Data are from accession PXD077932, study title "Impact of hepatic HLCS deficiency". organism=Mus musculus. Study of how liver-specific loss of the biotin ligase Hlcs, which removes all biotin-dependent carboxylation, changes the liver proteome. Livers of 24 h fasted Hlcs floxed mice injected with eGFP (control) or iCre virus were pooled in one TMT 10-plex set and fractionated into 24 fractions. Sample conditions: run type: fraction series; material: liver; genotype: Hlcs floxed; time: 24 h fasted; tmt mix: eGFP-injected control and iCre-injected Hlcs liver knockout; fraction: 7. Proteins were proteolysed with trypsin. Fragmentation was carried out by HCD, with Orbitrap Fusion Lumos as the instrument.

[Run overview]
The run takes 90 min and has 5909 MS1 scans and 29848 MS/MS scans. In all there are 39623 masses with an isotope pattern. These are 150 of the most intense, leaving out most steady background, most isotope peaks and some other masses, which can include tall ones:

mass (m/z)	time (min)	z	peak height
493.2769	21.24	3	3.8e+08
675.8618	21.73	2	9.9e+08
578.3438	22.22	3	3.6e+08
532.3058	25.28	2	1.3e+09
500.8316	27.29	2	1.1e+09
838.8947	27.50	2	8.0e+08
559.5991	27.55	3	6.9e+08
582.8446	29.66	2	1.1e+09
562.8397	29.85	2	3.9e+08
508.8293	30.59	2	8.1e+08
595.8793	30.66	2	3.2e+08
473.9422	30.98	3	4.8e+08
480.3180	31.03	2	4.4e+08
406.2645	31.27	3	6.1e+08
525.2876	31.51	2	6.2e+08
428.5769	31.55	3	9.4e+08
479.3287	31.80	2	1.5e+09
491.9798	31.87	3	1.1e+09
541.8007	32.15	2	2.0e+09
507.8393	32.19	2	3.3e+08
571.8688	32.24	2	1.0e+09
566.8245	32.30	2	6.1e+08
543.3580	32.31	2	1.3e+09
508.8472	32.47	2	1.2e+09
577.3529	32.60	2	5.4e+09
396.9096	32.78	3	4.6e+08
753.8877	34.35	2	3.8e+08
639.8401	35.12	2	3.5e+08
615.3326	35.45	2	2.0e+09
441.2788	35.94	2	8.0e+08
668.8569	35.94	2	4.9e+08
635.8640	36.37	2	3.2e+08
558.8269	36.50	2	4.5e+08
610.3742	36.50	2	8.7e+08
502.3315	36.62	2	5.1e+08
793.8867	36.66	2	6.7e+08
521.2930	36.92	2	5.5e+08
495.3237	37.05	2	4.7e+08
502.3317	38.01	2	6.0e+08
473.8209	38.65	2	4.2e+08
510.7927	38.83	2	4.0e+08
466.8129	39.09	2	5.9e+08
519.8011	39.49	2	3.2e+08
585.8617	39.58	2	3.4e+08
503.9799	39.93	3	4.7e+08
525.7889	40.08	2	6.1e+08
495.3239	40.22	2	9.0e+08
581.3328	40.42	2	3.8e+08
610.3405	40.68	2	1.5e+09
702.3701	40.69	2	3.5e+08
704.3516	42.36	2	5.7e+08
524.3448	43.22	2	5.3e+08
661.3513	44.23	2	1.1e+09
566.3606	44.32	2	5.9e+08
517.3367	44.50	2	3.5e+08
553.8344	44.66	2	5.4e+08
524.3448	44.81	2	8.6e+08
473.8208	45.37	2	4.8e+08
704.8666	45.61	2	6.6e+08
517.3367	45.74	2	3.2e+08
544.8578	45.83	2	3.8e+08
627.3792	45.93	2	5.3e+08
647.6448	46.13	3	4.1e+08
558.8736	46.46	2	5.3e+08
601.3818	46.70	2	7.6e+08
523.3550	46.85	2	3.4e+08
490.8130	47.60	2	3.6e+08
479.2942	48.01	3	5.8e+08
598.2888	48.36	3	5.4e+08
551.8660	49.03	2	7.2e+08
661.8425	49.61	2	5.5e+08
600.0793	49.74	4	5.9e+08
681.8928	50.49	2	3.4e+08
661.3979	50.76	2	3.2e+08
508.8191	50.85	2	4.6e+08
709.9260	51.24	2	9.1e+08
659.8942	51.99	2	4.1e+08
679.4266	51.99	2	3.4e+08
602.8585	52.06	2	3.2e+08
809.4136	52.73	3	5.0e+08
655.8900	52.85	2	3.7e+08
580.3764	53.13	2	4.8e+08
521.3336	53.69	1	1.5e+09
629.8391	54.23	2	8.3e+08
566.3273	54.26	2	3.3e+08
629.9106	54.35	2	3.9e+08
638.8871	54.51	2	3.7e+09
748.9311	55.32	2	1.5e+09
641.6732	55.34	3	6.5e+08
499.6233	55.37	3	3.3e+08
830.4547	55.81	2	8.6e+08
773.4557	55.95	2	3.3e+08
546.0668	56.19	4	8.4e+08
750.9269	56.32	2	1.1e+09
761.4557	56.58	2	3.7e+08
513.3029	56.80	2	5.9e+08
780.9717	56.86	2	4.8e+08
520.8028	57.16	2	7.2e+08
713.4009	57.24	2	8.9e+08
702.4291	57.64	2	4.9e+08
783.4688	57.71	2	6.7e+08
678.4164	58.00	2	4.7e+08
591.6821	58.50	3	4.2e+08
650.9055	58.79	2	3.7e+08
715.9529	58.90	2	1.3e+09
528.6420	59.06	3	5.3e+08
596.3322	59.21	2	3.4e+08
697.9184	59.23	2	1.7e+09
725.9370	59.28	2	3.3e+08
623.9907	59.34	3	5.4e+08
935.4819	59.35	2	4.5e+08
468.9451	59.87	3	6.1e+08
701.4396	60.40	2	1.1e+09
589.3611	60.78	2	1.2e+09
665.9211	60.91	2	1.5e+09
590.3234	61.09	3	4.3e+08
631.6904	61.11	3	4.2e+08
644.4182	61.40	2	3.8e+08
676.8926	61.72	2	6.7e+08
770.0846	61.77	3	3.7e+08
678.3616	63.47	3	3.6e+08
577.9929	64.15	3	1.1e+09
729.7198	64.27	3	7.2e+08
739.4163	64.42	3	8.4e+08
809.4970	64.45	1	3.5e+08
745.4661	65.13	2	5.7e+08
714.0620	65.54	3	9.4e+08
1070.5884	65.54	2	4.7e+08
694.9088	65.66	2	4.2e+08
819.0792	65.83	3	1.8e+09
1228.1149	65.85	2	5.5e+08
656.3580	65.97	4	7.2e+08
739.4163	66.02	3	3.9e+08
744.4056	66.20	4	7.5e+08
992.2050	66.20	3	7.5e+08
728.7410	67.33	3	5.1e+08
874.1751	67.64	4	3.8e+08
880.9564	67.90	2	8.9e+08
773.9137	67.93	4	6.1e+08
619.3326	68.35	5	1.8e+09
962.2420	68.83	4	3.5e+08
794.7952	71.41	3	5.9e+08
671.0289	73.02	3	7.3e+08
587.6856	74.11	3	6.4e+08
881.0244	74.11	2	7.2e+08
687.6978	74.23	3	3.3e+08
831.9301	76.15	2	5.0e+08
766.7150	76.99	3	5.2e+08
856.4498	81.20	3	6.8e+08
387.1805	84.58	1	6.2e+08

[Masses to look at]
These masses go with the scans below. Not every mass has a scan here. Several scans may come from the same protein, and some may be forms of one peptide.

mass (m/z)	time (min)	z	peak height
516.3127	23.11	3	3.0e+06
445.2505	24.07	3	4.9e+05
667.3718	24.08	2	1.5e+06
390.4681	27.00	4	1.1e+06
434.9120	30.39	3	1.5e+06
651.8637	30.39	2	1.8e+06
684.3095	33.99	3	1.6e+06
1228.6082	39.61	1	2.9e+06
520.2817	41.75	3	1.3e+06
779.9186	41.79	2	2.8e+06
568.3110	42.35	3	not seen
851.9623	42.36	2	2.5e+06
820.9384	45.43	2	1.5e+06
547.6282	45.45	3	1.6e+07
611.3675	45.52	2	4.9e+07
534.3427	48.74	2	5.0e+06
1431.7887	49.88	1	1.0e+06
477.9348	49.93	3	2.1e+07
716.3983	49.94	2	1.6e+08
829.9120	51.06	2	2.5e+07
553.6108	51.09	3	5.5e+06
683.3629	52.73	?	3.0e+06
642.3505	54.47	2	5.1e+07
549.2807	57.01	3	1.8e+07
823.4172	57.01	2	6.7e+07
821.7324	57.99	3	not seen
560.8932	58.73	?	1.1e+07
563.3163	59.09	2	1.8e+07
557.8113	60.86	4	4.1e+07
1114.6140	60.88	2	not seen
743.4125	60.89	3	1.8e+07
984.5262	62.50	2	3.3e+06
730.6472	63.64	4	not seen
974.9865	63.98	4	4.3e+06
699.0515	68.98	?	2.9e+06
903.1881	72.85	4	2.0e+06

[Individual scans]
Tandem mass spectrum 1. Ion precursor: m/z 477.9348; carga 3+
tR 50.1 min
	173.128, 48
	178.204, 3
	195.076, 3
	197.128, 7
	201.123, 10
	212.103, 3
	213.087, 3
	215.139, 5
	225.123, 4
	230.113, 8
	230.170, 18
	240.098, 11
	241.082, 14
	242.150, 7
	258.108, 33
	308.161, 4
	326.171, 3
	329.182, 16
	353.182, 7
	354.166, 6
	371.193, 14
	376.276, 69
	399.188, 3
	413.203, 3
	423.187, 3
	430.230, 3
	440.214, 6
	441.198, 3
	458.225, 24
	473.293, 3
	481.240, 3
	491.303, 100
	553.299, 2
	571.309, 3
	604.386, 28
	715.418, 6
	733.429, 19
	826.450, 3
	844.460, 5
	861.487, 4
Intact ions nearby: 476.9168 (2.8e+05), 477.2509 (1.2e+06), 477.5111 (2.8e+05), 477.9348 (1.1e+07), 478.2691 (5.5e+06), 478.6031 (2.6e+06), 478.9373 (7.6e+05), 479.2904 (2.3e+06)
Peptide: SIQEIQELDK[+229.1629]
Probability: 0.99
Other possibilities: nothing close
Matched peaks: 491.303 -> y2, 376.276 -> y1, 173.128 -> a2, 258.108 -> int QE, 604.386 -> y3, 458.225 -> b4, 733.429 -> y4, 230.170 -> whole tag, 329.182 -> b3, 371.193 -> int IQE, 240.098 -> int QE-H2O, 201.123 -> b2, 230.113 -> int QE-CO, 353.182 -> int IQE-H2O, 242.150 -> int IQ, 715.418 -> y4-H2O, 440.214 -> b4-H2O, 844.460 -> y5-NH3, 861.487 -> y5, 473.293 -> y2-H2O, 571.309 -> b5, 441.198 -> b4-NH3, 430.230 -> a4, 553.299 -> b5-H2O

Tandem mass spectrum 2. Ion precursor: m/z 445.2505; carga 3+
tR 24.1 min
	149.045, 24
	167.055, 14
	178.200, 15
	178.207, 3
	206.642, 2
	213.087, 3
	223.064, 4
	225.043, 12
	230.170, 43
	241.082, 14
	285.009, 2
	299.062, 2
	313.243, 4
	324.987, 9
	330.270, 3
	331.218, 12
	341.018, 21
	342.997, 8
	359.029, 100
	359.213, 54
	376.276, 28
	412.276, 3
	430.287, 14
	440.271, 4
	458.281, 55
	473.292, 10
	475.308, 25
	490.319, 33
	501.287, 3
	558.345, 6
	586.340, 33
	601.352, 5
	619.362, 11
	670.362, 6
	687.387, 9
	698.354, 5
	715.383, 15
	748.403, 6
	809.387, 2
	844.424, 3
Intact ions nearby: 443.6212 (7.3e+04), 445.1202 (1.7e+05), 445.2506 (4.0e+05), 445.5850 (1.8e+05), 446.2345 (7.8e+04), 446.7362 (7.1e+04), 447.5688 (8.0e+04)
Peptide: [+229.1629]-EVQEENK[+229.1629]
Probability: 0.99
Other possibilities: nothing close
Matched peaks: 458.281 -> b2, 359.213 -> b1, 230.170 -> whole tag, 490.319 -> y2, 586.340 -> b3, 376.276 -> y1, 715.383 -> b4, 430.287 -> a2, 331.218 -> a1, 619.362 -> y3, 473.292 -> y2-NH3, 687.387 -> a4, 558.345 -> a3, 748.403 -> y4, 601.352 -> y3-H2O, 698.354 -> b4-NH3, 440.271 -> b2-H2O, 844.424 -> b5

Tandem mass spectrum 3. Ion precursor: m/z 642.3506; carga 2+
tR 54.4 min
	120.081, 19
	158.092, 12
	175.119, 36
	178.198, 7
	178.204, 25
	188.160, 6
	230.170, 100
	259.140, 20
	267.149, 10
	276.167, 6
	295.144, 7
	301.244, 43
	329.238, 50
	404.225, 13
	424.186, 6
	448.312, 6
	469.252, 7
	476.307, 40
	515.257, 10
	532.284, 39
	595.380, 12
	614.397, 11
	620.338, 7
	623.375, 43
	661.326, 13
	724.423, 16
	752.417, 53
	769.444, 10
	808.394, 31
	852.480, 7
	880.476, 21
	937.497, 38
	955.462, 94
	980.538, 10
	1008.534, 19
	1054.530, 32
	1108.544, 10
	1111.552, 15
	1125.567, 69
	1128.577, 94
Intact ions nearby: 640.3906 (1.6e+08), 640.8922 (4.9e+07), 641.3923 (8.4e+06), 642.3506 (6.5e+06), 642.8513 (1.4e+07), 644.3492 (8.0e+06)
Peptide: [+229.1629]-VFFEQGATR
Probability: 0.99
Other possibilities: nothing close
Matched peaks: 230.170 -> whole tag, 955.462 -> y8, 752.417 -> b4, 329.238 -> b1, 623.375 -> b3, 301.244 -> a1, 476.307 -> b2, 532.284 -> y5, 937.497 -> b6, 175.119 -> y1, 808.394 -> y7, 880.476 -> b5, 259.140 -> y2-NH3, 120.081 -> immonium F, 1008.534 -> b7, 724.423 -> a4, 661.326 -> y6, 404.225 -> y4, 158.092 -> y1-NH3, 595.380 -> a3, 267.149 -> int FF-CO, 980.538 -> a7, 515.257 -> y5-NH3, 295.144 -> int FF, 852.480 -> a5, 424.186 -> int FFE, 448.312 -> a2, 276.167 -> y2

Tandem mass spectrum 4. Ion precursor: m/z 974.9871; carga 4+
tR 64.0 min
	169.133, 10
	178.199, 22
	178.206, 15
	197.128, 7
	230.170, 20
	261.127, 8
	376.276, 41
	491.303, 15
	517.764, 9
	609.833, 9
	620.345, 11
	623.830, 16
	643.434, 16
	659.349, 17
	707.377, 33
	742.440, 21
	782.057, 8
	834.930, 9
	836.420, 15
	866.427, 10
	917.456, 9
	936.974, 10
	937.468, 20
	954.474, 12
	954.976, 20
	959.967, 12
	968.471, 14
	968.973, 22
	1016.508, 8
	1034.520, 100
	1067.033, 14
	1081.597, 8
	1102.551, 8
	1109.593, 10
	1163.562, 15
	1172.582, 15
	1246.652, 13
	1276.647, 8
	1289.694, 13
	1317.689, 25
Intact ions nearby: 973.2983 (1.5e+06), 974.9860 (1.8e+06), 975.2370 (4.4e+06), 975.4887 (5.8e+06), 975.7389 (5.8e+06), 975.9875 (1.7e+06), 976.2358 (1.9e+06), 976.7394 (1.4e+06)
Peptide: [+229.1629]-RLQDYGFHAPTM[+15.9949]SWPVAGTLM[+15.9949]IEPTESEDK[+229.1629]
Probability: 0.90
Other possibilities: nothing close
Matched peaks: 1034.520 -> y7, 376.276 -> y1, 707.377 -> y4, 1317.689 -> b9, 968.973 -> b14++ M+1, 742.440 -> b4, 230.170 -> whole tag, 937.468 -> y6, 659.349 -> b9++, 623.830 -> b8++, 491.303 -> y2, 1172.582 -> b19-NH3++, 836.420 -> y5, 1163.562 -> y8, 968.471 -> b14++, 1246.652 -> b8, 1289.694 -> a9, 959.967 -> b14-NH3++, 620.345 -> y3, 866.427 -> b13-H2O++, 169.133 -> int PV-CO, 1109.593 -> b7, 517.764 -> y7++, 1276.647 -> y9, 261.127 -> int LM[+15.9949], 1081.597 -> a7, 1016.508 -> y7-H2O, 197.128 -> int PV

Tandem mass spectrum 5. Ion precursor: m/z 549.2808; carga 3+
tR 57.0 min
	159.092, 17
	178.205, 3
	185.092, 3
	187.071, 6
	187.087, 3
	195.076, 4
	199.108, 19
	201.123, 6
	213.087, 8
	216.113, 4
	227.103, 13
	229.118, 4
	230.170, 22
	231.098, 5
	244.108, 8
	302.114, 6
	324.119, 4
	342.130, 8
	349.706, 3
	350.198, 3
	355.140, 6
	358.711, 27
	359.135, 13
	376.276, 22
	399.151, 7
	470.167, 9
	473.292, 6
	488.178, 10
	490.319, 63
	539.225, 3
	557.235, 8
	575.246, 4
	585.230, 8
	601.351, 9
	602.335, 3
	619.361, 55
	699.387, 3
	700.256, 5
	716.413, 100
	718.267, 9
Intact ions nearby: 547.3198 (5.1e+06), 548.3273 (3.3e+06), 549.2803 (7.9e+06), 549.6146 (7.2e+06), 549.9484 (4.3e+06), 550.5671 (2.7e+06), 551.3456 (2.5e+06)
Peptide: ETEGWDIVPENK[+229.1629]
Probability: 0.99
Other possibilities: nothing close
Matched peaks: 716.413 -> y4, 490.319 -> y2, 619.361 -> y3, 358.711 -> y4++, 230.170 -> whole tag, 376.276 -> y1, 199.108 -> int PE-CO, 159.092 -> immonium W, 227.103 -> int PE, 359.135 -> int GWD, 488.178 -> int EGWD, 718.267 -> b6, 601.351 -> y3-H2O, 244.108 -> int GW, 585.230 -> b5-H2O, 342.130 -> b3-H2O, 213.087 -> b2-H2O, 399.151 -> b4-H2O, 201.123 -> int DI-CO, 473.292 -> y2-NH3, 302.114 -> int WD, 187.071 -> int EG, 700.256 -> b6-H2O, 231.098 -> b2, 229.118 -> int DI, 216.113 -> int GW-CO, 602.335 -> y3-NH3, 699.387 -> y4-NH3, 349.706 -> y4-H2O++, 350.198 -> y4-NH3++

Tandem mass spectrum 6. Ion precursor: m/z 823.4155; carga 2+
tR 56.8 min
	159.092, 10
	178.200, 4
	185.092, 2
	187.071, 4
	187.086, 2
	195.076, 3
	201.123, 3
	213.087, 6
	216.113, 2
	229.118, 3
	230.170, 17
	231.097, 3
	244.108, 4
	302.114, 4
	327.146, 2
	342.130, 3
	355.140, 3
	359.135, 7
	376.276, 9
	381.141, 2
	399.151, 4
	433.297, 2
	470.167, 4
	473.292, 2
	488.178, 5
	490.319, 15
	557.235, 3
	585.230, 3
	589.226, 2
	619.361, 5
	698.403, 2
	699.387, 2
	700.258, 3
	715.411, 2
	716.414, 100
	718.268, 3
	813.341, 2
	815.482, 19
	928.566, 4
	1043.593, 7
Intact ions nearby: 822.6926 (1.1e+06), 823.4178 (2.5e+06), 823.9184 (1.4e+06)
The same neutral mass as scan 5, at another charge and at about the same time. Recurring here: scan 5's b2, b6, y1, y2, y3 and y4.
Peptide: ETEGWDIVPENK[+229.1629]
Probability: 0.99
Other possibilities: nothing close
Matched peaks: 716.414 -> y4, 815.482 -> y5, 230.170 -> whole tag, 490.319 -> y2, 159.092 -> immonium W, 376.276 -> y1, 359.135 -> int GWD, 1043.593 -> y7, 213.087 -> b2-H2O, 619.361 -> y3, 488.178 -> int EGWD, 244.108 -> int GW, 928.566 -> y6, 187.071 -> int EG, 302.114 -> int WD, 399.151 -> b4-H2O, 342.130 -> b3-H2O, 585.230 -> b5-H2O, 231.097 -> b2, 700.258 -> b6-H2O, 201.123 -> int DI-CO, 718.268 -> b6, 229.118 -> int DI, 698.403 -> y4-H2O, 699.387 -> y4-NH3, 216.113 -> int GW-CO, 473.292 -> y2-NH3, 813.341 -> b7-H2O

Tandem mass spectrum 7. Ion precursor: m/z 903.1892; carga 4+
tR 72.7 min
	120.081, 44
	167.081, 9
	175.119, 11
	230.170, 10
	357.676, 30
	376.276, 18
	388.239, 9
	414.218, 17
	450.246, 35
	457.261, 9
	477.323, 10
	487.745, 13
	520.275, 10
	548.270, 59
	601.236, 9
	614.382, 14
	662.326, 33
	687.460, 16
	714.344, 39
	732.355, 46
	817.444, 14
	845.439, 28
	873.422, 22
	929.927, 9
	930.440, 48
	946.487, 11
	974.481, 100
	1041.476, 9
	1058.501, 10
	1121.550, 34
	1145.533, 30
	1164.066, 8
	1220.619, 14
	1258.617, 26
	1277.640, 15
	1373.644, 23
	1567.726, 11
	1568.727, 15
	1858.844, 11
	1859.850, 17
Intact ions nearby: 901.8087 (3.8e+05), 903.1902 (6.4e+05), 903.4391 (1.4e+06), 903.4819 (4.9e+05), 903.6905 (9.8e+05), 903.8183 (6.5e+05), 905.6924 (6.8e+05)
Peptide: [+229.1629]-ASC[+57.0215]PSLEFVGLM[+15.9949]TIGSFGHDLSQGPNPDFQR
Probability: 0.99
Other possibilities: nothing close
Matched peaks: 974.481 -> b7, 548.270 -> b3, 930.440 -> y8, 732.355 -> b5, 120.081 -> immonium F, 714.344 -> b5-H2O, 450.246 -> y3, 1121.550 -> b8, 662.326 -> y5, 1145.533 -> y10, 845.439 -> b6, 1258.617 -> y11, 1373.644 -> y12, 873.422 -> y7, 1859.850 -> y17 M+1, 1568.727 -> y14 M+1, 1277.640 -> b10, 1220.619 -> b9, 817.444 -> a6, 1567.726 -> y14, 1858.844 -> y17, 175.119 -> y1, 946.487 -> a7, 230.170 -> whole tag, 520.275 -> a3, 1058.501 -> y9, 388.239 -> b2, 929.927 -> y17++, 1041.476 -> y9-NH3

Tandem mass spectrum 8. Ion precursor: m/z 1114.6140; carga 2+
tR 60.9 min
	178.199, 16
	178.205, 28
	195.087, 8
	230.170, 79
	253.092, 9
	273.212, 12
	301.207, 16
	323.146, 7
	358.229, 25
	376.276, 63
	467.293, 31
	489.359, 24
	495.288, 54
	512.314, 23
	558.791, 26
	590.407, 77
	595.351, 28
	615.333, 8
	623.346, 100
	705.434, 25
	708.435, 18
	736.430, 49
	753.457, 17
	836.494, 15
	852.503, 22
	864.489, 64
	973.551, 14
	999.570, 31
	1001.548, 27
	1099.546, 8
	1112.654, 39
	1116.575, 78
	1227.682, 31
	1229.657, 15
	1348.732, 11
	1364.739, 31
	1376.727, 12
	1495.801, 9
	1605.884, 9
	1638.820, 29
Peptide: [+229.1629]-AGHQLQHDLFFDTLK[+229.1629]
Probability: 0.99
Other possibilities: nothing close
Matched peaks: 623.346 -> b4, 230.170 -> whole tag, 1116.575 -> b8, 590.407 -> y3, 864.489 -> b6, 376.276 -> y1, 495.288 -> b3, 736.430 -> b5, 1112.654 -> y7, 999.570 -> y6, 1364.739 -> y9, 1227.682 -> y8, 467.293 -> a3, 1638.820 -> b12, 595.351 -> a4, 1001.548 -> b7, 558.791 -> b8++, 358.229 -> b2, 705.434 -> y4, 489.359 -> y2, 852.503 -> y5, 708.435 -> a5, 301.207 -> b1, 836.494 -> a6, 1229.657 -> b9, 973.551 -> a7, 273.212 -> a1, 1376.727 -> b10, 1348.732 -> a10, 1605.884 -> y11, 253.092 -> int HD, 1099.546 -> b8-NH3, 195.087 -> int GH, 615.333 -> b9++, 323.146 -> int GHQ

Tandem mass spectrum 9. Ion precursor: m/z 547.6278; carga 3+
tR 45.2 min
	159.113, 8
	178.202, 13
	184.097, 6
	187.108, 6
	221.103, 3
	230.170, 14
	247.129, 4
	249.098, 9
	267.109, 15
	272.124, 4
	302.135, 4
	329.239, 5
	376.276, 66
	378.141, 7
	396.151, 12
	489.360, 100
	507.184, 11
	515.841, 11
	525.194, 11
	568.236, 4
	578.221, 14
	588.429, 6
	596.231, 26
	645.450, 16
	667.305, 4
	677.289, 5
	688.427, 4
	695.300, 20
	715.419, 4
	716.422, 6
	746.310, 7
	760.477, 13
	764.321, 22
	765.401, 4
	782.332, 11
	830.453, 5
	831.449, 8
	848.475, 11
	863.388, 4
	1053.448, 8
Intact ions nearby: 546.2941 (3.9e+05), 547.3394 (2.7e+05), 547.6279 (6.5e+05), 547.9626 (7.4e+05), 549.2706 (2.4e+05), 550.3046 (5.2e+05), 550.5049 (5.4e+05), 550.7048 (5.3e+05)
Peptide: EHEEAVSVDGVLK[+229.1629]
Probability: 0.99
Other possibilities: nothing close
Matched peaks: 489.360 -> y2, 376.276 -> y1, 596.231 -> b5, 764.321 -> b7-H2O, 695.300 -> b6, 645.450 -> y4, 267.109 -> b2, 578.221 -> b5-H2O, 230.170 -> whole tag, 760.477 -> y5, 396.151 -> b3, 525.194 -> b4, 782.332 -> b7, 507.184 -> b4-H2O, 249.098 -> b2-H2O, 1053.448 -> b10, 159.113 -> int VS-CO, 378.141 -> b3-H2O, 187.108 -> int VS, 588.429 -> y3, 677.289 -> b6-H2O, 863.388 -> b8-H2O, 302.135 -> int SVD, 568.236 -> a5, 667.305 -> a6, 272.124 -> int VDG

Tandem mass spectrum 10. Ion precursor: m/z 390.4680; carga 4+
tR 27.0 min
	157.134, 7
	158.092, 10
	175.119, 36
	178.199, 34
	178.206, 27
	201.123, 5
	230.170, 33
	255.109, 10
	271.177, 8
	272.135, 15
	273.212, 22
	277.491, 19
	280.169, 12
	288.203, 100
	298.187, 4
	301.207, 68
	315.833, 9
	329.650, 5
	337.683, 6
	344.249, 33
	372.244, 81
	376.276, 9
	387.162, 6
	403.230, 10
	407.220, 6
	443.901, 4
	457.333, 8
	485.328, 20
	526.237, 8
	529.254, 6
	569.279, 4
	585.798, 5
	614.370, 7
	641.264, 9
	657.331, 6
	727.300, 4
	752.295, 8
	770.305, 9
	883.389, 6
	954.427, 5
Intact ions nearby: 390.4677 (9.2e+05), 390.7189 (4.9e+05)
Peptide: [+229.1629]-AALEDRDRDLR
Probability: 0.99
Other possibilities: nothing close
Matched peaks: 288.203 -> y2, 372.244 -> b2, 301.207 -> b1, 175.119 -> y1, 230.170 -> whole tag, 344.249 -> a2, 273.212 -> a1, 485.328 -> b3, 277.491 -> y6+++, 272.135 -> int DR, 280.169 -> y4++, 158.092 -> y1-NH3, 403.230 -> y3, 315.833 -> y7+++, 457.333 -> a3, 271.177 -> y2-NH3, 614.370 -> b4, 407.220 -> y6-NH3++, 529.254 -> y8-NH3++, 337.683 -> y5++, 387.162 -> int DRD, 657.331 -> y5-NH3, 585.798 -> y9-NH3++

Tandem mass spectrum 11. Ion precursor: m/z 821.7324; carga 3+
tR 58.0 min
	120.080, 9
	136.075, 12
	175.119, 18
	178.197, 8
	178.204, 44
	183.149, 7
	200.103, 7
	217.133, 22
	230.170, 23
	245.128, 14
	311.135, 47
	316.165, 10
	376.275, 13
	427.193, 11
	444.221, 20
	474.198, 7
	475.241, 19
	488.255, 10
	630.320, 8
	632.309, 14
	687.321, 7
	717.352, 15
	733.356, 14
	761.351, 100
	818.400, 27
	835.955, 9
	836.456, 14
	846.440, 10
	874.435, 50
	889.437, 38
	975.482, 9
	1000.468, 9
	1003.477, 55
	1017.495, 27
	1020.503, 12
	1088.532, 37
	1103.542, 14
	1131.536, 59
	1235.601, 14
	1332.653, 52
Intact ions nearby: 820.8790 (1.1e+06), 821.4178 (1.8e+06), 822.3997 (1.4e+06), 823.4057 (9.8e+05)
Peptide: [+229.1629]-EEGSELEQPFAQATSSVGPDR
Probability: 0.99
Other possibilities: nothing close
Matched peaks: 761.351 -> b5, 1131.536 -> b8, 1003.477 -> b7, 1332.653 -> y13, 874.435 -> b6, 889.437 -> y9, 1088.532 -> y11, 818.400 -> y8, 1017.495 -> y10, 230.170 -> whole tag, 217.133 -> int PF-CO, 444.221 -> y4, 175.119 -> y1, 717.352 -> y7, 1235.601 -> y12, 733.356 -> a5, 1103.542 -> a8, 245.128 -> int PF, 632.309 -> b4, 427.193 -> y4-NH3, 488.255 -> b2, 316.165 -> int PFA, 846.440 -> a6, 120.080 -> immonium F, 1000.468 -> y10-NH3, 975.482 -> a7, 630.320 -> y6, 200.103 -> int AQ

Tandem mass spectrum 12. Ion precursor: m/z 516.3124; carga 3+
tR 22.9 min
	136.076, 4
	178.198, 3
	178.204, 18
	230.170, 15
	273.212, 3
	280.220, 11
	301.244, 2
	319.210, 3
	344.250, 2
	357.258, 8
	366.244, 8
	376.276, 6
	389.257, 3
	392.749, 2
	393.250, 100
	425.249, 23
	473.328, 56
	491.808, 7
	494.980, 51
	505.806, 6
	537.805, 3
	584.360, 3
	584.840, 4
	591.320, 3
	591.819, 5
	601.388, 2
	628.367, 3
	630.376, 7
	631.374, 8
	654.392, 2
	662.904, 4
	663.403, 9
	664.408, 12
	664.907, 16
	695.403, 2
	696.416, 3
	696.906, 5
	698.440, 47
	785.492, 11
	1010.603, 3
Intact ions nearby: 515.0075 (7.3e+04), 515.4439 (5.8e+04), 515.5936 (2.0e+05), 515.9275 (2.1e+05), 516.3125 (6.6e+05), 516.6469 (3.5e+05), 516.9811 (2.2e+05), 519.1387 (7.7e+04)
Peptide: [+229.1629]-K[+229.1629]M[+15.9949]DPQPK[+229.1629]
Probability: 0.99
Other possibilities: nothing close
Matched peaks: 473.328 -> y2, 494.980 -> precursor-CH4SO+++, 698.440 -> y4, 425.249 -> b3++, 230.170 -> whole tag, 785.492 -> b3-CH4SO, 376.276 -> y1, 537.805 -> b5++, 1010.603 -> b5-CH4SO, 584.360 -> y3-NH3, 601.388 -> y3

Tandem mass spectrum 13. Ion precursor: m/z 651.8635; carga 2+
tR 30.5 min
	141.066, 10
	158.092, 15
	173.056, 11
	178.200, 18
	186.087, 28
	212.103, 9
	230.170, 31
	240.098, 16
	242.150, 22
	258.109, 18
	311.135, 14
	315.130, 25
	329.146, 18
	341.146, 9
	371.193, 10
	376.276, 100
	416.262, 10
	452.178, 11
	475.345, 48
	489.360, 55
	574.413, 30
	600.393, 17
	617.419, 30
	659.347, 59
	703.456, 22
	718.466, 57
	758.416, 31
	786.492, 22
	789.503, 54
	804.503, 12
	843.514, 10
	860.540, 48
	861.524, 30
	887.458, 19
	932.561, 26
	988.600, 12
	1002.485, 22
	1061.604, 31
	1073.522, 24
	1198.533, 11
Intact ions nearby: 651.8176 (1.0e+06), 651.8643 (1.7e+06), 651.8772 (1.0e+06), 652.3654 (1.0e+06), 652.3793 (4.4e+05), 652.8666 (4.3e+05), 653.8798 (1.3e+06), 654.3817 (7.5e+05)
Peptide: NAEQAATQLK[+229.1629]
Probability: 0.99
Other possibilities: nothing close
Matched peaks: 376.276 -> y1, 718.466 -> y4, 489.360 -> y2, 789.503 -> y5, 860.540 -> y6, 230.170 -> whole tag, 617.419 -> y3, 186.087 -> b2, 315.130 -> b3, 242.150 -> int QL, 329.146 -> int AEQ, 258.109 -> int EQ, 600.393 -> y3-NH3, 240.098 -> int EQ-H2O, 158.092 -> a2, 311.135 -> int AEQ-H2O, 988.600 -> y7, 843.514 -> y6-NH3

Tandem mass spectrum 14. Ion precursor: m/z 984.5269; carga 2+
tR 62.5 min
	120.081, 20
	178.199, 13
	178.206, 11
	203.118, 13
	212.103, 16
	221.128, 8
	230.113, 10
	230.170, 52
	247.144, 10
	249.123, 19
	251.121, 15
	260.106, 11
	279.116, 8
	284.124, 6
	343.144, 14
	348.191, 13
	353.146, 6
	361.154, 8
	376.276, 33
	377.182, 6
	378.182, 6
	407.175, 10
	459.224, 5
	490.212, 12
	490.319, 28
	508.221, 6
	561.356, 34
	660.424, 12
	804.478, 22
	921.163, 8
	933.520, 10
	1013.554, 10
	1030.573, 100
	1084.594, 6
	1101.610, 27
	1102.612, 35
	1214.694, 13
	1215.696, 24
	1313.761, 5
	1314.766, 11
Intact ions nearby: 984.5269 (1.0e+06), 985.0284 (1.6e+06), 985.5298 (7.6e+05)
Peptide: FMQTFVLAPEGSVANK[+229.1629]
Probability: 0.99
Other possibilities: nothing close
Matched peaks: 1030.573 -> y8, 230.170 -> whole tag, 1102.612 -> y9 M+1, 561.356 -> y3, 376.276 -> y1, 490.319 -> y2, 1101.610 -> y9, 804.478 -> y6, 120.081 -> immonium F, 249.123 -> int TF, 212.103 -> int QT-H2O, 251.121 -> a2, 343.144 -> int MQT-H2O, 348.191 -> int TFV, 1214.694 -> y10, 490.212 -> b4-H2O, 660.424 -> y4, 260.106 -> int MQ, 1013.554 -> y8-NH3, 230.113 -> int QT, 247.144 -> int FV, 407.175 -> b3, 933.520 -> y7, 279.116 -> b2, 361.154 -> int MQT, 221.128 -> int TF-CO, 284.124 -> int PEG, 508.221 -> b4, 377.182 -> int QTF, 1313.761 -> y11

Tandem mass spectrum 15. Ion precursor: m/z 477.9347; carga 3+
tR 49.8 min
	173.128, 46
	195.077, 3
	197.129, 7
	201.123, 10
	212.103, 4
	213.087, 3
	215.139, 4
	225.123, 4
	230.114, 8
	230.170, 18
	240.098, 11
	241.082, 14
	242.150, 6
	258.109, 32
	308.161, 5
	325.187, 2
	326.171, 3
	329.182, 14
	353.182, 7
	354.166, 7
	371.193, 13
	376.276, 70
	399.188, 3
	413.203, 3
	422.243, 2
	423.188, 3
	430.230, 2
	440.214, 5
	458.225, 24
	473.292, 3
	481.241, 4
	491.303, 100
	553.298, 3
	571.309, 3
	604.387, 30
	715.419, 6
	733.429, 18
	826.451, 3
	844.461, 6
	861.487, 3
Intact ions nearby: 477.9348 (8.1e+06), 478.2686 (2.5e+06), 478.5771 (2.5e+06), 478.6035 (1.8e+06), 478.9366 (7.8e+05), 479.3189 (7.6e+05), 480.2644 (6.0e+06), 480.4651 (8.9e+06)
Same precursor as scan 1 and at about the same time. The peaks in common include scan 1's b3, b4, b5, y1, y2, y3, y4 and y5.
Peptide: SIQEIQELDK[+229.1629]
Probability: 0.99
Other possibilities: nothing close
Matched peaks: 491.303 -> y2, 376.276 -> y1, 173.128 -> a2, 258.109 -> int QE, 604.387 -> y3, 458.225 -> b4, 230.170 -> whole tag, 733.429 -> y4, 329.182 -> b3, 371.193 -> int IQE, 240.098 -> int QE-H2O, 201.123 -> b2, 230.114 -> int QE-CO, 353.182 -> int IQE-H2O, 242.150 -> int IQ, 715.419 -> y4-H2O, 844.461 -> y5-NH3, 440.214 -> b4-H2O, 571.309 -> b5, 861.487 -> y5, 473.292 -> y2-H2O, 553.298 -> b5-H2O, 422.243 -> y5-H2O++, 430.230 -> a4

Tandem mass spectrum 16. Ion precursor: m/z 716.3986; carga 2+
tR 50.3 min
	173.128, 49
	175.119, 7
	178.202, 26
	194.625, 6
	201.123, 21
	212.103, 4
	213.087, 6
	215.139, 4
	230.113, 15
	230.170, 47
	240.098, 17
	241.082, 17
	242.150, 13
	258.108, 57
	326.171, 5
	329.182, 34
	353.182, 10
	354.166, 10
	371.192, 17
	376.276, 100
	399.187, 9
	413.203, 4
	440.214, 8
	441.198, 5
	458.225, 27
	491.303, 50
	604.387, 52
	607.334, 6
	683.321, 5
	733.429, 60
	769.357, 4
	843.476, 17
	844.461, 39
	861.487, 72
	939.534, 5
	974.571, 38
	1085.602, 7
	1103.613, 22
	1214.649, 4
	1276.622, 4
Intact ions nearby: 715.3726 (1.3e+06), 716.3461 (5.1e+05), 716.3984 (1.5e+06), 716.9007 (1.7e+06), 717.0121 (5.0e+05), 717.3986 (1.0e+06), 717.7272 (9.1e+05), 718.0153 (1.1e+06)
Same neutral mass as scan 1, in a different charge state and at about the same time. The peaks in common include scan 1's b2, b3, b4, y1, y2, y3, y4 and y5.
Peptide: SIQEIQELDK[+229.1629]
Probability: 0.99
Other possibilities: nothing close
Matched peaks: 376.276 -> y1, 861.487 -> y5, 733.429 -> y4, 258.108 -> int QE, 604.387 -> y3, 491.303 -> y2, 173.128 -> a2, 230.170 -> whole tag, 844.461 -> y5-NH3, 974.571 -> y6, 329.182 -> b3, 458.225 -> b4, 1103.613 -> y7, 201.123 -> b2, 371.192 -> int IQE, 240.098 -> int QE-H2O, 843.476 -> y5-H2O, 230.113 -> int QE-CO, 242.150 -> int IQ, 353.182 -> int IQE-H2O, 440.214 -> b4-H2O, 1085.602 -> y7-H2O, 607.334 -> y8-H2O++, 441.198 -> b4-NH3, 1214.649 -> y8-NH3

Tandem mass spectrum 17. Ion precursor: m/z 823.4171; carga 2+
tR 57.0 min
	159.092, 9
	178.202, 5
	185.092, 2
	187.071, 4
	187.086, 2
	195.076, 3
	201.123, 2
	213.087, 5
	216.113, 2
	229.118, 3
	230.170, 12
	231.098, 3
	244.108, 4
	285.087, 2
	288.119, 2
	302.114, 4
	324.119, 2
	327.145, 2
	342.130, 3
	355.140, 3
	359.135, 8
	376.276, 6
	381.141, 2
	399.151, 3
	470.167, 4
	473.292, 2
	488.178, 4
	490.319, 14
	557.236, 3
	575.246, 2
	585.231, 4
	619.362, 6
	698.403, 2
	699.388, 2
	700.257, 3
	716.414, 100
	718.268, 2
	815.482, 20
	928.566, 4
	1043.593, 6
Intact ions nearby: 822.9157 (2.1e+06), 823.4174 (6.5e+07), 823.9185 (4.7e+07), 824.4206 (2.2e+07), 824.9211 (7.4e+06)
Same neutral mass as scan 5, at another charge and at about the same time. Recurring here: that scan's b2, b6, y1, y2, y3 and y4.
Peptide: ETEGWDIVPENK[+229.1629]
Probability: 0.99
Other possibilities: nothing close
Matched peaks: 716.414 -> y4, 815.482 -> y5, 490.319 -> y2, 230.170 -> whole tag, 159.092 -> immonium W, 359.135 -> int GWD, 1043.593 -> y7, 376.276 -> y1, 619.362 -> y3, 213.087 -> b2-H2O, 488.178 -> int EGWD, 244.108 -> int GW, 928.566 -> y6, 585.231 -> b5-H2O, 187.071 -> int EG, 302.114 -> int WD, 399.151 -> b4-H2O, 342.130 -> b3-H2O, 231.098 -> b2, 700.257 -> b6-H2O, 229.118 -> int DI, 699.388 -> y4-NH3, 718.268 -> b6, 201.123 -> int DI-CO, 216.113 -> int GW-CO, 288.119 -> int TEG, 698.403 -> y4-H2O, 473.292 -> y2-NH3

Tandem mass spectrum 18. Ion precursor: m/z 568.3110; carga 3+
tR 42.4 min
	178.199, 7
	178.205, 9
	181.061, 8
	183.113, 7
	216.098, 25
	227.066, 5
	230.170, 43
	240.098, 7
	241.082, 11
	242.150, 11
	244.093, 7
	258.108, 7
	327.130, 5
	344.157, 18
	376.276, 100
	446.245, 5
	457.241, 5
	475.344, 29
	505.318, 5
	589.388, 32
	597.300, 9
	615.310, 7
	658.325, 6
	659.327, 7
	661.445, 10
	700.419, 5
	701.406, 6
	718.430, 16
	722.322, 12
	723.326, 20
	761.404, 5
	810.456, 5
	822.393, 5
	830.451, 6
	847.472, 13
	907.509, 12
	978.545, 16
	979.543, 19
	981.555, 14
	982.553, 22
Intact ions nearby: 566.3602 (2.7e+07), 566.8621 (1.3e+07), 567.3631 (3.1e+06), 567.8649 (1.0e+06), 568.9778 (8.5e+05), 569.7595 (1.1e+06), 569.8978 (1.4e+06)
Peptide: SQQLSALQEENVK[+229.1629]
Probability: 0.99
Other possibilities: nothing close
Matched peaks: 376.276 -> y1, 230.170 -> whole tag, 589.388 -> y3, 475.344 -> y2, 216.098 -> b2, 344.157 -> b3, 718.430 -> y4, 847.472 -> y5, 242.150 -> int QL, 597.300 -> b6-H2O, 258.108 -> int QE, 244.093 -> int EN, 615.310 -> b6, 240.098 -> int QE-H2O, 830.451 -> y5-NH3, 701.406 -> y4-NH3, 700.419 -> y4-H2O, 457.241 -> b4, 327.130 -> b3-NH3

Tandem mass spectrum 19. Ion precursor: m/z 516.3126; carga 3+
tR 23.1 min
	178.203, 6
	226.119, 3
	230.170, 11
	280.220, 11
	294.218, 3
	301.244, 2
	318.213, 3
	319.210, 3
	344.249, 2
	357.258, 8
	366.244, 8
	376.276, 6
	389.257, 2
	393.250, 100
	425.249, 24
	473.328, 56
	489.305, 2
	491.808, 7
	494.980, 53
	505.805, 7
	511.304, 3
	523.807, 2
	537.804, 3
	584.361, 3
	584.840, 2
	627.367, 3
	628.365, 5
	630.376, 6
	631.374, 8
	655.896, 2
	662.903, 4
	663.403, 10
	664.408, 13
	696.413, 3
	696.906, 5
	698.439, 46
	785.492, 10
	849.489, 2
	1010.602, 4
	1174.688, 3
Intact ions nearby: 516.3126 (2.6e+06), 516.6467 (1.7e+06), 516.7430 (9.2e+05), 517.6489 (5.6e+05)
Same precursor as scan 12 and at about the same time. Shared peaks include scan 12's b3++, b5++, y1, y2 and y4.
Peptide: [+229.1629]-K[+229.1629]M[+15.9949]DPQPK[+229.1629]
Probability: 0.98
Other possibilities: nothing close
Matched peaks: 473.328 -> y2, 494.980 -> precursor-CH4SO+++, 698.439 -> y4, 425.249 -> b3++, 230.170 -> whole tag, 785.492 -> b3-CH4SO, 376.276 -> y1, 1010.602 -> b5-CH4SO, 537.804 -> b5++, 584.361 -> y3-NH3, 294.218 -> b1++, 849.489 -> b3

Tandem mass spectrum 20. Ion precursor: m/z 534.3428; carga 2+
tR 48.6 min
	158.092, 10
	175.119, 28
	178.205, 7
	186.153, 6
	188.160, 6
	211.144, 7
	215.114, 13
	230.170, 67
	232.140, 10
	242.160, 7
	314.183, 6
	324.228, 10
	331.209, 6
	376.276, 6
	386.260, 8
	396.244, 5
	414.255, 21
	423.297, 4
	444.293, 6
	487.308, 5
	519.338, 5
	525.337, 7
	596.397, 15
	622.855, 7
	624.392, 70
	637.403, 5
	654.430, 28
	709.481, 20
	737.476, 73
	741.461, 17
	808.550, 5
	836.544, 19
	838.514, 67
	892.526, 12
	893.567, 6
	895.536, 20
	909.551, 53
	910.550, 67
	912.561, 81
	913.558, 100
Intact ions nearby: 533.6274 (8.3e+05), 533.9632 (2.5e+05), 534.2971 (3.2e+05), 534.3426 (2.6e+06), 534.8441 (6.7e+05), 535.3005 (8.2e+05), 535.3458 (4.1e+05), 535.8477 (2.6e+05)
Peptide: [+229.1629]-PSPLLVGR
Probability: 0.99
Other possibilities: nothing close
Matched peaks: 737.476 -> b5, 624.392 -> b4, 230.170 -> whole tag, 654.430 -> y6, 175.119 -> y1, 414.255 -> b2, 709.481 -> a5, 836.544 -> b6, 741.461 -> y7, 596.397 -> a4, 215.114 -> y2-NH3, 158.092 -> y1-NH3, 232.140 -> y2, 324.228 -> int PLL, 386.260 -> a2, 525.337 -> precursor-H2O++, 331.209 -> y3, 444.293 -> y4, 893.567 -> b7, 314.183 -> y3-NH3, 637.403 -> y6-NH3, 808.550 -> a6, 396.244 -> b2-H2O, 423.297 -> int PLLV

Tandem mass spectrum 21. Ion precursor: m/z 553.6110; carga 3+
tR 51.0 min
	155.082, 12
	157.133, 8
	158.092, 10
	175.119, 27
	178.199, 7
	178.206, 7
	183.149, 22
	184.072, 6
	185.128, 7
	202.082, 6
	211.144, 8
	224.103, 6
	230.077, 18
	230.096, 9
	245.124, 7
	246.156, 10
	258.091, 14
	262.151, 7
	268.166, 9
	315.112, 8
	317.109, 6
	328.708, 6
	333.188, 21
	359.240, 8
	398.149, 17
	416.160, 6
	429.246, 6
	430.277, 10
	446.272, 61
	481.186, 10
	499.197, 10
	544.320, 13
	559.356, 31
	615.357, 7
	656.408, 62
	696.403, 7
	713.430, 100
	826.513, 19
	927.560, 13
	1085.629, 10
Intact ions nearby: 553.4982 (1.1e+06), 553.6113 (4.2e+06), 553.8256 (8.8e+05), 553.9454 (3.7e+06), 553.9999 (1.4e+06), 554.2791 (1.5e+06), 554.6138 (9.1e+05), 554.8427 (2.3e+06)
Peptide: NDSPC[+57.0215]GTTIGPILASR
Probability: 0.99
Other possibilities: nothing close
Matched peaks: 713.430 -> y7, 656.408 -> y6, 446.272 -> y4, 559.356 -> y5, 175.119 -> y1, 183.149 -> int PI-CO, 333.188 -> y3, 826.513 -> y8, 230.077 -> b2, 258.091 -> int PC[+57.0215], 927.560 -> y9, 155.082 -> int GP, 1085.629 -> y11, 158.092 -> y1-NH3, 230.096 -> int PC[+57.0215]-CO, 268.166 -> int IGP, 315.112 -> int PC[+57.0215]G, 211.144 -> int PI, 157.133 -> int LA-CO, 245.124 -> y2-NH3, 185.128 -> int LA, 262.151 -> y2, 696.403 -> y7-NH3, 328.708 -> y6++, 416.160 -> int PC[+57.0215]GT, 317.109 -> b3, 202.082 -> a2, 429.246 -> y4-NH3

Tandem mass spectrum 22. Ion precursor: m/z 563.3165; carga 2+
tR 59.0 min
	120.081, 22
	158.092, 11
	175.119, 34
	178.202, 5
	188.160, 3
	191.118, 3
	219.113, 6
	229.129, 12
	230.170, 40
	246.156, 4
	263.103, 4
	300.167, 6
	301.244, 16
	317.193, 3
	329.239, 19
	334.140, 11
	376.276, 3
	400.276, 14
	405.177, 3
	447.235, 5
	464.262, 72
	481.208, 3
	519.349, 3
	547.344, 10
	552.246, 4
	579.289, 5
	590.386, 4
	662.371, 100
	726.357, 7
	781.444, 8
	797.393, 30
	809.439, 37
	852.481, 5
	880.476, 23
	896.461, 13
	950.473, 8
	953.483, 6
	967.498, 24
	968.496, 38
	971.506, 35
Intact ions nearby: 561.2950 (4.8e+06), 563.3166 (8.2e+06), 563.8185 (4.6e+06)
Peptide: [+229.1629]-VAFDFAAR
Probability: 0.99
Other possibilities: nothing close
Matched peaks: 662.371 -> b4, 464.262 -> y4, 230.170 -> whole tag, 809.439 -> b5, 175.119 -> y1, 797.393 -> y7, 880.476 -> b6, 120.081 -> immonium F, 329.239 -> b1, 301.244 -> a1, 400.276 -> b2, 229.129 -> y2-NH3, 334.140 -> int AFD, 158.092 -> y1-NH3, 547.344 -> b3, 781.444 -> a5, 726.357 -> y6, 300.167 -> y3-NH3, 219.113 -> int AF, 579.289 -> y5, 852.481 -> a6, 447.235 -> y4-NH3, 263.103 -> int FD, 246.156 -> y2, 317.193 -> y3, 519.349 -> a3, 191.118 -> int AF-CO, 481.208 -> int AFDF, 405.177 -> int DFAA

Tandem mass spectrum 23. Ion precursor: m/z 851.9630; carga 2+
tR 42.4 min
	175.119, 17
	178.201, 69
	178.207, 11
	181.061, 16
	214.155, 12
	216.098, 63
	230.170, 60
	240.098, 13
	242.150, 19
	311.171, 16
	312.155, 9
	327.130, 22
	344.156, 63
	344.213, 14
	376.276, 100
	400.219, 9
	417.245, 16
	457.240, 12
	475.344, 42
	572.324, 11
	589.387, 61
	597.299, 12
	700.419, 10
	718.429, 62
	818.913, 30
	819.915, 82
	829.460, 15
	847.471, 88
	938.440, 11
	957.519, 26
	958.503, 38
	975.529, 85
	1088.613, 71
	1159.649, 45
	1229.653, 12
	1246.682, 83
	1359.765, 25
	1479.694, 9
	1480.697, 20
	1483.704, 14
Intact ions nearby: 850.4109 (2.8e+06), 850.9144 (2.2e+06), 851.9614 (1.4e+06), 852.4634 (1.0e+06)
Same neutral mass as scan 18, in a different charge state and at about the same time. Shared peaks include that scan's b2, b3, b4, y1, y2, y3, y4 and y5.
Peptide: SQQLSALQEENVK[+229.1629]
Probability: 0.99
Other possibilities: nothing close
Matched peaks: 376.276 -> y1, 847.471 -> y5, 975.529 -> y6, 1246.682 -> y9, 1088.613 -> y7, 216.098 -> b2, 344.156 -> b3, 718.429 -> y4, 589.387 -> y3, 230.170 -> whole tag, 1159.649 -> y8, 475.344 -> y2, 958.503 -> y6-NH3, 957.519 -> y6-H2O, 1359.765 -> y10, 327.130 -> b3-NH3, 242.150 -> int QL, 829.460 -> y5-H2O, 457.240 -> b4, 214.155 -> int QL-CO, 597.299 -> b6-H2O, 1229.653 -> y9-NH3, 700.419 -> y4-H2O, 400.219 -> int QLSA

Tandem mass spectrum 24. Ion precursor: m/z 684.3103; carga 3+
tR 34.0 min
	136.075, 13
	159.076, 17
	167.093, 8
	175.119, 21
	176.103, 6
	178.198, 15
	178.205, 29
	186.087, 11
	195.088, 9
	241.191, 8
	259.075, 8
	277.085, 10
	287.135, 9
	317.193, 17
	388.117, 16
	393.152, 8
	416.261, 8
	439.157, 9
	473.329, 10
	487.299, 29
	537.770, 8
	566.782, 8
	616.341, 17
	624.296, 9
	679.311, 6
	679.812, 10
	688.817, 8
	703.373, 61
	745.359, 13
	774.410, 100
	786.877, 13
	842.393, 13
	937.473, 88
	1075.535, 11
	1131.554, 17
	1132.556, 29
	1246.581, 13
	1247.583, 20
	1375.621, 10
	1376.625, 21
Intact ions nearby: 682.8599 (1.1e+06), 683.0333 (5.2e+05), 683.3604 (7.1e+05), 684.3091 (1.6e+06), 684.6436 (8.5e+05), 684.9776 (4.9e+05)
Peptide: TGQEM[+15.9949]IEDGHYASEAVAAR
Probability: 0.99
Other possibilities: nothing close
Matched peaks: 774.410 -> y8, 937.473 -> y9, 703.373 -> y7, 487.299 -> y5, 175.119 -> y1, 616.341 -> y6, 159.076 -> b2, 1131.554 -> y11, 317.193 -> y3, 136.075 -> immonium Y, 1246.581 -> y12, 186.087 -> int GQ, 277.085 -> int EM[+15.9949], 1375.621 -> y13, 679.812 -> y13-H2O++ M+1, 439.157 -> int EDGH, 195.088 -> int GH, 287.135 -> b3, 416.261 -> y4, 259.075 -> int EM[+15.9949]-H2O, 537.770 -> y10++, 167.093 -> int GH-CO, 679.311 -> y13-H2O++

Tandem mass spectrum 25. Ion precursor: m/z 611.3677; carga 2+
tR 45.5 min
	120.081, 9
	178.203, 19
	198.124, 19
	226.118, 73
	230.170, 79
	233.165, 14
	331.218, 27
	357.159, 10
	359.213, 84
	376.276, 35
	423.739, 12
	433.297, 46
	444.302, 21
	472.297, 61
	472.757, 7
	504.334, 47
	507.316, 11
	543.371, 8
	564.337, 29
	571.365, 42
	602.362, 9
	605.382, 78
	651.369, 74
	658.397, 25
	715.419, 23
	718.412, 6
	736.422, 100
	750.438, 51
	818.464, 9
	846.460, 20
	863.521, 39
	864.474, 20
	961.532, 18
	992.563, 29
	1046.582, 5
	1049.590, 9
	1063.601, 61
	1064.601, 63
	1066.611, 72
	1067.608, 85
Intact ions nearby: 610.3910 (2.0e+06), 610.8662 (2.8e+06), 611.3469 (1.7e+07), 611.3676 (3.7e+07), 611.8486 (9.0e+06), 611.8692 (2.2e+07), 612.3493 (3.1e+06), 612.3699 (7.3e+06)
Peptide: [+229.1629]-EIVSGMK[+229.1629]
Probability: 0.99
Other possibilities: nothing close
Matched peaks: 359.213 -> b1, 230.170 -> whole tag, 651.369 -> y4, 472.297 -> b2, 750.438 -> y5, 571.365 -> b3, 863.521 -> y6, 376.276 -> y1, 564.337 -> y3, 331.218 -> a1, 658.397 -> b4, 715.419 -> b5, 444.302 -> a2, 846.460 -> b6, 507.316 -> y2, 818.464 -> a6, 602.362 -> precursor-H2O++, 543.371 -> a3

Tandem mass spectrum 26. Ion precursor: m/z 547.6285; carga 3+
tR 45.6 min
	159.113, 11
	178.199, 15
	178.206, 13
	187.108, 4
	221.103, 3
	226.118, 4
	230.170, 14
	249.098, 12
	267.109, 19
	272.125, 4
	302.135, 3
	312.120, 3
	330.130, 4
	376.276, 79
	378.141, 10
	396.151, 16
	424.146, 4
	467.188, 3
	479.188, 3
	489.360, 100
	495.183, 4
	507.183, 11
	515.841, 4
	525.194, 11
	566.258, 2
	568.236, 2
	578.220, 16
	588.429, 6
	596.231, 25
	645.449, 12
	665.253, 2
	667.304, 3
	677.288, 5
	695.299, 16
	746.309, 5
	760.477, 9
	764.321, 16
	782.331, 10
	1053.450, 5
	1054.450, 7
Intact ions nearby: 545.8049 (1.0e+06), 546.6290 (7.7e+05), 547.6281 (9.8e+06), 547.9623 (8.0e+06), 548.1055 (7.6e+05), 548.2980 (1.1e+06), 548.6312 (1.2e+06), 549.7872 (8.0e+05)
The same precursor as scan 9 and at about the same time. Recurring here: scan 9's b6, b7, b10, y1, y2, y3, y4 and y5.
Peptide: EHEEAVSVDGVLK[+229.1629]
Probability: 0.99
Other possibilities: nothing close
Matched peaks: 489.360 -> y2, 376.276 -> y1, 596.231 -> b5, 267.109 -> b2, 578.220 -> b5-H2O, 695.299 -> b6, 764.321 -> b7-H2O, 396.151 -> b3, 230.170 -> whole tag, 249.098 -> b2-H2O, 645.449 -> y4, 159.113 -> int VS-CO, 525.194 -> b4, 507.183 -> b4-H2O, 782.331 -> b7, 378.141 -> b3-H2O, 760.477 -> y5, 588.429 -> y3, 1053.450 -> b10, 677.288 -> b6-H2O, 187.108 -> int VS, 272.125 -> int VDG, 330.130 -> int EEA, 302.135 -> int SVD, 667.304 -> a6, 467.188 -> int HEEA, 312.120 -> int EEA-H2O, 568.236 -> a5

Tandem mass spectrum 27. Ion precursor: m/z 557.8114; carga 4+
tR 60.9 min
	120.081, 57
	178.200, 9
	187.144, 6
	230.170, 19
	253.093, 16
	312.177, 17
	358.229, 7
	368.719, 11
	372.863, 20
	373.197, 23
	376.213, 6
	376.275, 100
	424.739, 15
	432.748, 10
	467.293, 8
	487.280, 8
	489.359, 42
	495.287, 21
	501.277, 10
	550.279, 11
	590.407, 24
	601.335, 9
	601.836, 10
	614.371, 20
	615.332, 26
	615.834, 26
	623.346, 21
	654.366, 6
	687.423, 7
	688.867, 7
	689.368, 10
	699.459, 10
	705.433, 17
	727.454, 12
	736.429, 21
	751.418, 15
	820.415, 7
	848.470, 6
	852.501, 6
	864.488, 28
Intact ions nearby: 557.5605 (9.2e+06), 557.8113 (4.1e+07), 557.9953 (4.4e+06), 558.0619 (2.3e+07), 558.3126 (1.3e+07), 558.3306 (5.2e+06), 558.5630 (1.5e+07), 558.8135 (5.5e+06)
Same neutral mass as scan 8, at another charge and at about the same time. Shared peaks include scan 8's b5, b6, b9++, y1, y2, y3, y4 and y5.
Peptide: [+229.1629]-AGHQLQHDLFFDTLK[+229.1629]
Probability: 0.99
Other possibilities: nothing close
Matched peaks: 376.275 -> y1, 120.081 -> immonium F, 489.359 -> y2, 864.488 -> b6, 615.834 -> b9++ M+1, 615.332 -> b9++, 590.407 -> y3, 373.197 -> b8+++ M+1, 623.346 -> b4, 736.429 -> b5, 495.287 -> b3, 372.863 -> b8+++, 230.170 -> whole tag, 705.433 -> y4, 312.177 -> b4++, 253.093 -> int HD, 368.719 -> b5++, 550.279 -> b8-NH3++, 432.748 -> b6++, 501.277 -> b7++, 689.368 -> b10++ M+1, 467.293 -> a3, 687.423 -> y4-H2O, 358.229 -> b2, 688.867 -> b10++, 852.501 -> y5

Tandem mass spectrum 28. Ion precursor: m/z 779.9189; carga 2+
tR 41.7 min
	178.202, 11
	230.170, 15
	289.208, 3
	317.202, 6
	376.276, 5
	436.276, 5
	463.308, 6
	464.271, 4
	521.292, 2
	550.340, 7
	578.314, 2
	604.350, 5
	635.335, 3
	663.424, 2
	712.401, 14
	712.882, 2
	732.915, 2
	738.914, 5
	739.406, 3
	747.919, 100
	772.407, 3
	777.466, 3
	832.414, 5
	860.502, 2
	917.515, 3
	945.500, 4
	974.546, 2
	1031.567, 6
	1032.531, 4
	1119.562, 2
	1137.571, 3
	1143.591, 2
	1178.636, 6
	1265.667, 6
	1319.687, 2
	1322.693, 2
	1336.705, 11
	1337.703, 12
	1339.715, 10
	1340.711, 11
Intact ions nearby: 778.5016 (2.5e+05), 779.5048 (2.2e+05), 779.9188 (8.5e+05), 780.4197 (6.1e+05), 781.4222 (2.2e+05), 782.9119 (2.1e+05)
Peptide: [+229.1629]-SFGGGM[+15.9949]NLSSK[+229.1629]
Probability: 0.99
Other possibilities: nothing close
Matched peaks: 747.919 -> precursor-CH4SO++, 230.170 -> whole tag, 550.340 -> y3, 463.308 -> y2, 1178.636 -> y10-CH4SO, 317.202 -> b1, 1031.567 -> y9-CH4SO, 376.276 -> y1, 436.276 -> a2, 832.414 -> b7-CH4SO, 945.500 -> b8-CH4SO, 464.271 -> b2, 1032.531 -> b9-CH4SO, 777.466 -> y5, 635.335 -> b5, 289.208 -> a1, 663.424 -> y4, 974.546 -> y8-CH4SO, 521.292 -> b3, 1119.562 -> b10-CH4SO, 578.314 -> b4, 860.502 -> y6-CH4SO

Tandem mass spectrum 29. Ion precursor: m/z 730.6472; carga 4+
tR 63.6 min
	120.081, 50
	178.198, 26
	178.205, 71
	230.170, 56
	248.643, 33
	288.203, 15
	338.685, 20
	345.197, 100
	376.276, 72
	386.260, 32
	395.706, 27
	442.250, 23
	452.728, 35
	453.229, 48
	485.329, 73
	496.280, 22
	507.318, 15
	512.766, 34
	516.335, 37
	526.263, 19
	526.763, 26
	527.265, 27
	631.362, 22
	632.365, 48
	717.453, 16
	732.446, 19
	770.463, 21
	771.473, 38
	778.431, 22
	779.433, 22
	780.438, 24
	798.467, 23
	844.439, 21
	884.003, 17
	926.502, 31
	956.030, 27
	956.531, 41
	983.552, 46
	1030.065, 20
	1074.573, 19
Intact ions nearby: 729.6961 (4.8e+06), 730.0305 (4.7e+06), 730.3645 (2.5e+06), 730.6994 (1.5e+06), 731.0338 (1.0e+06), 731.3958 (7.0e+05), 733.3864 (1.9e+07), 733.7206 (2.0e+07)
Peptide: [+229.1629]-GVVM[+15.9949]ETFGSGNGPTK[+229.1629]PDLLQELR
Probability: 0.90
Other possibilities: nothing close
Matched peaks: 485.329 -> b3, 230.170 -> whole tag, 120.081 -> immonium F, 632.365 -> b4, 983.552 -> y8, 956.531 -> y16++ M+1, 771.473 -> y6, 386.260 -> b2, 956.030 -> y16++, 798.467 -> y12++, 844.439 -> b6-H2O, 884.003 -> y14++, 288.203 -> y2

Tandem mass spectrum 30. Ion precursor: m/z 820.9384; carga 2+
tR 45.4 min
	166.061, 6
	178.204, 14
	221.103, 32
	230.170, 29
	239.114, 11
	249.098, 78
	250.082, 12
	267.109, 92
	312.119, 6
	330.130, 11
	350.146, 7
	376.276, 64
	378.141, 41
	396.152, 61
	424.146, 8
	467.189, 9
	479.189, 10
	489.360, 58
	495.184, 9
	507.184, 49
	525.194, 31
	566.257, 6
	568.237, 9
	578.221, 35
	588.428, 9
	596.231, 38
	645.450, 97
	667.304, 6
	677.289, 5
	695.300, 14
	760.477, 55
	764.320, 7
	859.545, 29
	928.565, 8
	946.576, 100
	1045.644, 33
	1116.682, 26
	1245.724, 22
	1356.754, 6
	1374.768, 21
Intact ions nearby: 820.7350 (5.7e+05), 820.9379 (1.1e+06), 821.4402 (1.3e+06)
Same neutral mass as scan 9, at another charge and at about the same time. Shared peaks include that scan's b4, b5, b6, y1, y2, y3, y4 and y5.
Peptide: EHEEAVSVDGVLK[+229.1629]
Probability: 0.99
Other possibilities: nothing close
Matched peaks: 946.576 -> y7, 645.450 -> y4, 267.109 -> b2, 249.098 -> b2-H2O, 376.276 -> y1, 396.152 -> b3, 489.360 -> y2, 760.477 -> y5, 507.184 -> b4-H2O, 378.141 -> b3-H2O, 596.231 -> b5, 578.221 -> b5-H2O, 1045.644 -> y8, 525.194 -> b4, 859.545 -> y6, 230.170 -> whole tag, 1116.682 -> y9, 1245.724 -> y10, 1374.768 -> y11, 695.300 -> b6, 330.130 -> int EEA, 239.114 -> a2, 467.189 -> int HEEA, 568.237 -> a5, 588.428 -> y3, 928.565 -> y7-H2O, 764.320 -> b7-H2O, 1356.754 -> y11-H2O, 312.119 -> int EEA-H2O, 667.304 -> a6, 677.289 -> b6-H2O

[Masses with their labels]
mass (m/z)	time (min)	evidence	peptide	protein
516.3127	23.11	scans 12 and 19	[+229.1629]-K[+229.1629]M[+15.9949]DPQPK[+229.1629]	Mrc1
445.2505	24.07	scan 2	[+229.1629]-EVQEENK[+229.1629]	Ktn1
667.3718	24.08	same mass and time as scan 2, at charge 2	[+229.1629]-EVQEENK[+229.1629]	Ktn1
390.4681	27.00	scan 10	[+229.1629]-AALEDRDRDLR	Ktn1
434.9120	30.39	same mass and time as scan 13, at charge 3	NAEQAATQLK[+229.1629]	Ktn1
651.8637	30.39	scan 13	NAEQAATQLK[+229.1629]	Ktn1
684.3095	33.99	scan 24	TGQEM[+15.9949]IEDGHYASEAVAAR	Spta1
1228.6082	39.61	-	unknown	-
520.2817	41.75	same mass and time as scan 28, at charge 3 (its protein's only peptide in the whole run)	[+229.1629]-SFGGGM[+15.9949]NLSSK[+229.1629]	Pmpcb (rests on one peptide)
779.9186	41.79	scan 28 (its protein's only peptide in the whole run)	[+229.1629]-SFGGGM[+15.9949]NLSSK[+229.1629]	Pmpcb (rests on one peptide)
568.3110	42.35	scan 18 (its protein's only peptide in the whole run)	SQQLSALQEENVK[+229.1629]	Clip1 (rests on one peptide)
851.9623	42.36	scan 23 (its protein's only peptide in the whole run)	SQQLSALQEENVK[+229.1629]	Clip1 (rests on one peptide)
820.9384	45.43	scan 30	EHEEAVSVDGVLK[+229.1629]	Mtap
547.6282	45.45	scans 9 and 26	EHEEAVSVDGVLK[+229.1629]	Mtap
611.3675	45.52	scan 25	[+229.1629]-EIVSGMK[+229.1629]	Arhgdia
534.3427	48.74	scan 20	[+229.1629]-PSPLLVGR	G3bp1 (or a close relative)
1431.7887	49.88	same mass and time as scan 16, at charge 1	SIQEIQELDK[+229.1629]	Arhgdia
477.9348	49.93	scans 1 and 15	SIQEIQELDK[+229.1629]	Arhgdia
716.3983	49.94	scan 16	SIQEIQELDK[+229.1629]	Arhgdia
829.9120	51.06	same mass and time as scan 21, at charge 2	NDSPC[+57.0215]GTTIGPILASR	Dnpep
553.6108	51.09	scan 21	NDSPC[+57.0215]GTTIGPILASR	Dnpep
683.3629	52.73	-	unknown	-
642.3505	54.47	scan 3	[+229.1629]-VFFEQGATR	Cp
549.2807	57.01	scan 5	ETEGWDIVPENK[+229.1629]	Dnpep
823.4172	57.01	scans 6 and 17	ETEGWDIVPENK[+229.1629]	Dnpep
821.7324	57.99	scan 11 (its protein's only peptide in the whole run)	[+229.1629]-EEGSELEQPFAQATSSVGPDR	Safb (or a close relative) (rests on one peptide)
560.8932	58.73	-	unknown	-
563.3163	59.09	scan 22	[+229.1629]-VAFDFAAR	Acad8
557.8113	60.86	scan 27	[+229.1629]-AGHQLQHDLFFDTLK[+229.1629]	Gldc
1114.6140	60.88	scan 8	[+229.1629]-AGHQLQHDLFFDTLK[+229.1629]	Gldc
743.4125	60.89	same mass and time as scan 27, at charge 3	[+229.1629]-AGHQLQHDLFFDTLK[+229.1629]	Gldc
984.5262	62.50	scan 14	FMQTFVLAPEGSVANK[+229.1629]	G3bp1
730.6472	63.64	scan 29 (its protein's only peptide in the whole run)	[+229.1629]-GVVM[+15.9949]ETFGSGNGPTK[+229.1629]PDLLQELR	Aspg (rests on one peptide)
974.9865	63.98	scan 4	[+229.1629]-RLQDYGFHAPTM[+15.9949]SWPVAGTLM[+15.9949]IEPTESEDK[+229.1629]	Gldc
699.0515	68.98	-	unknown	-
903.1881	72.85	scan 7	[+229.1629]-ASC[+57.0215]PSLEFVGLM[+15.9949]TIGSFGHDLSQGPNPDFQR	Plpbp

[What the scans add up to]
- Scans 1, 15, 16 and 25: 2 peptides of Rho GDP-dissociation inhibitor 1 (Arhgdia, Q99PT1). These scans cover residues 34-43 and 121-127 of its 204 residues.
- Scans 2, 10 and 13: 3 peptides of Kinectin 1 (Ktn1, F8VQC7). These scans cover residues 481-490, 884-894 and 945-951 of its 1327 residues.
- Scans 4, 8 and 27: 2 peptides of Glycine dehydrogenase (decarboxylating), mitochondrial (Gldc, Q91W43). These scans cover residues 430-444 and 889-918 of its 1025 residues.
- Scans 5, 6, 17 and 21: 2 peptides of Aspartyl aminopeptidase (Dnpep, Q9Z2W0). These scans cover residues 50-61 and 407-422 of its 473 residues.
- Scans 14 and 20: 2 peptides of Ras GTPase-activating protein-binding protein 1 (G3bp1, P97855). These scans cover residues 6-13 and 108-123 of its 465 residues. 1 of the peptides could also come from a close relative.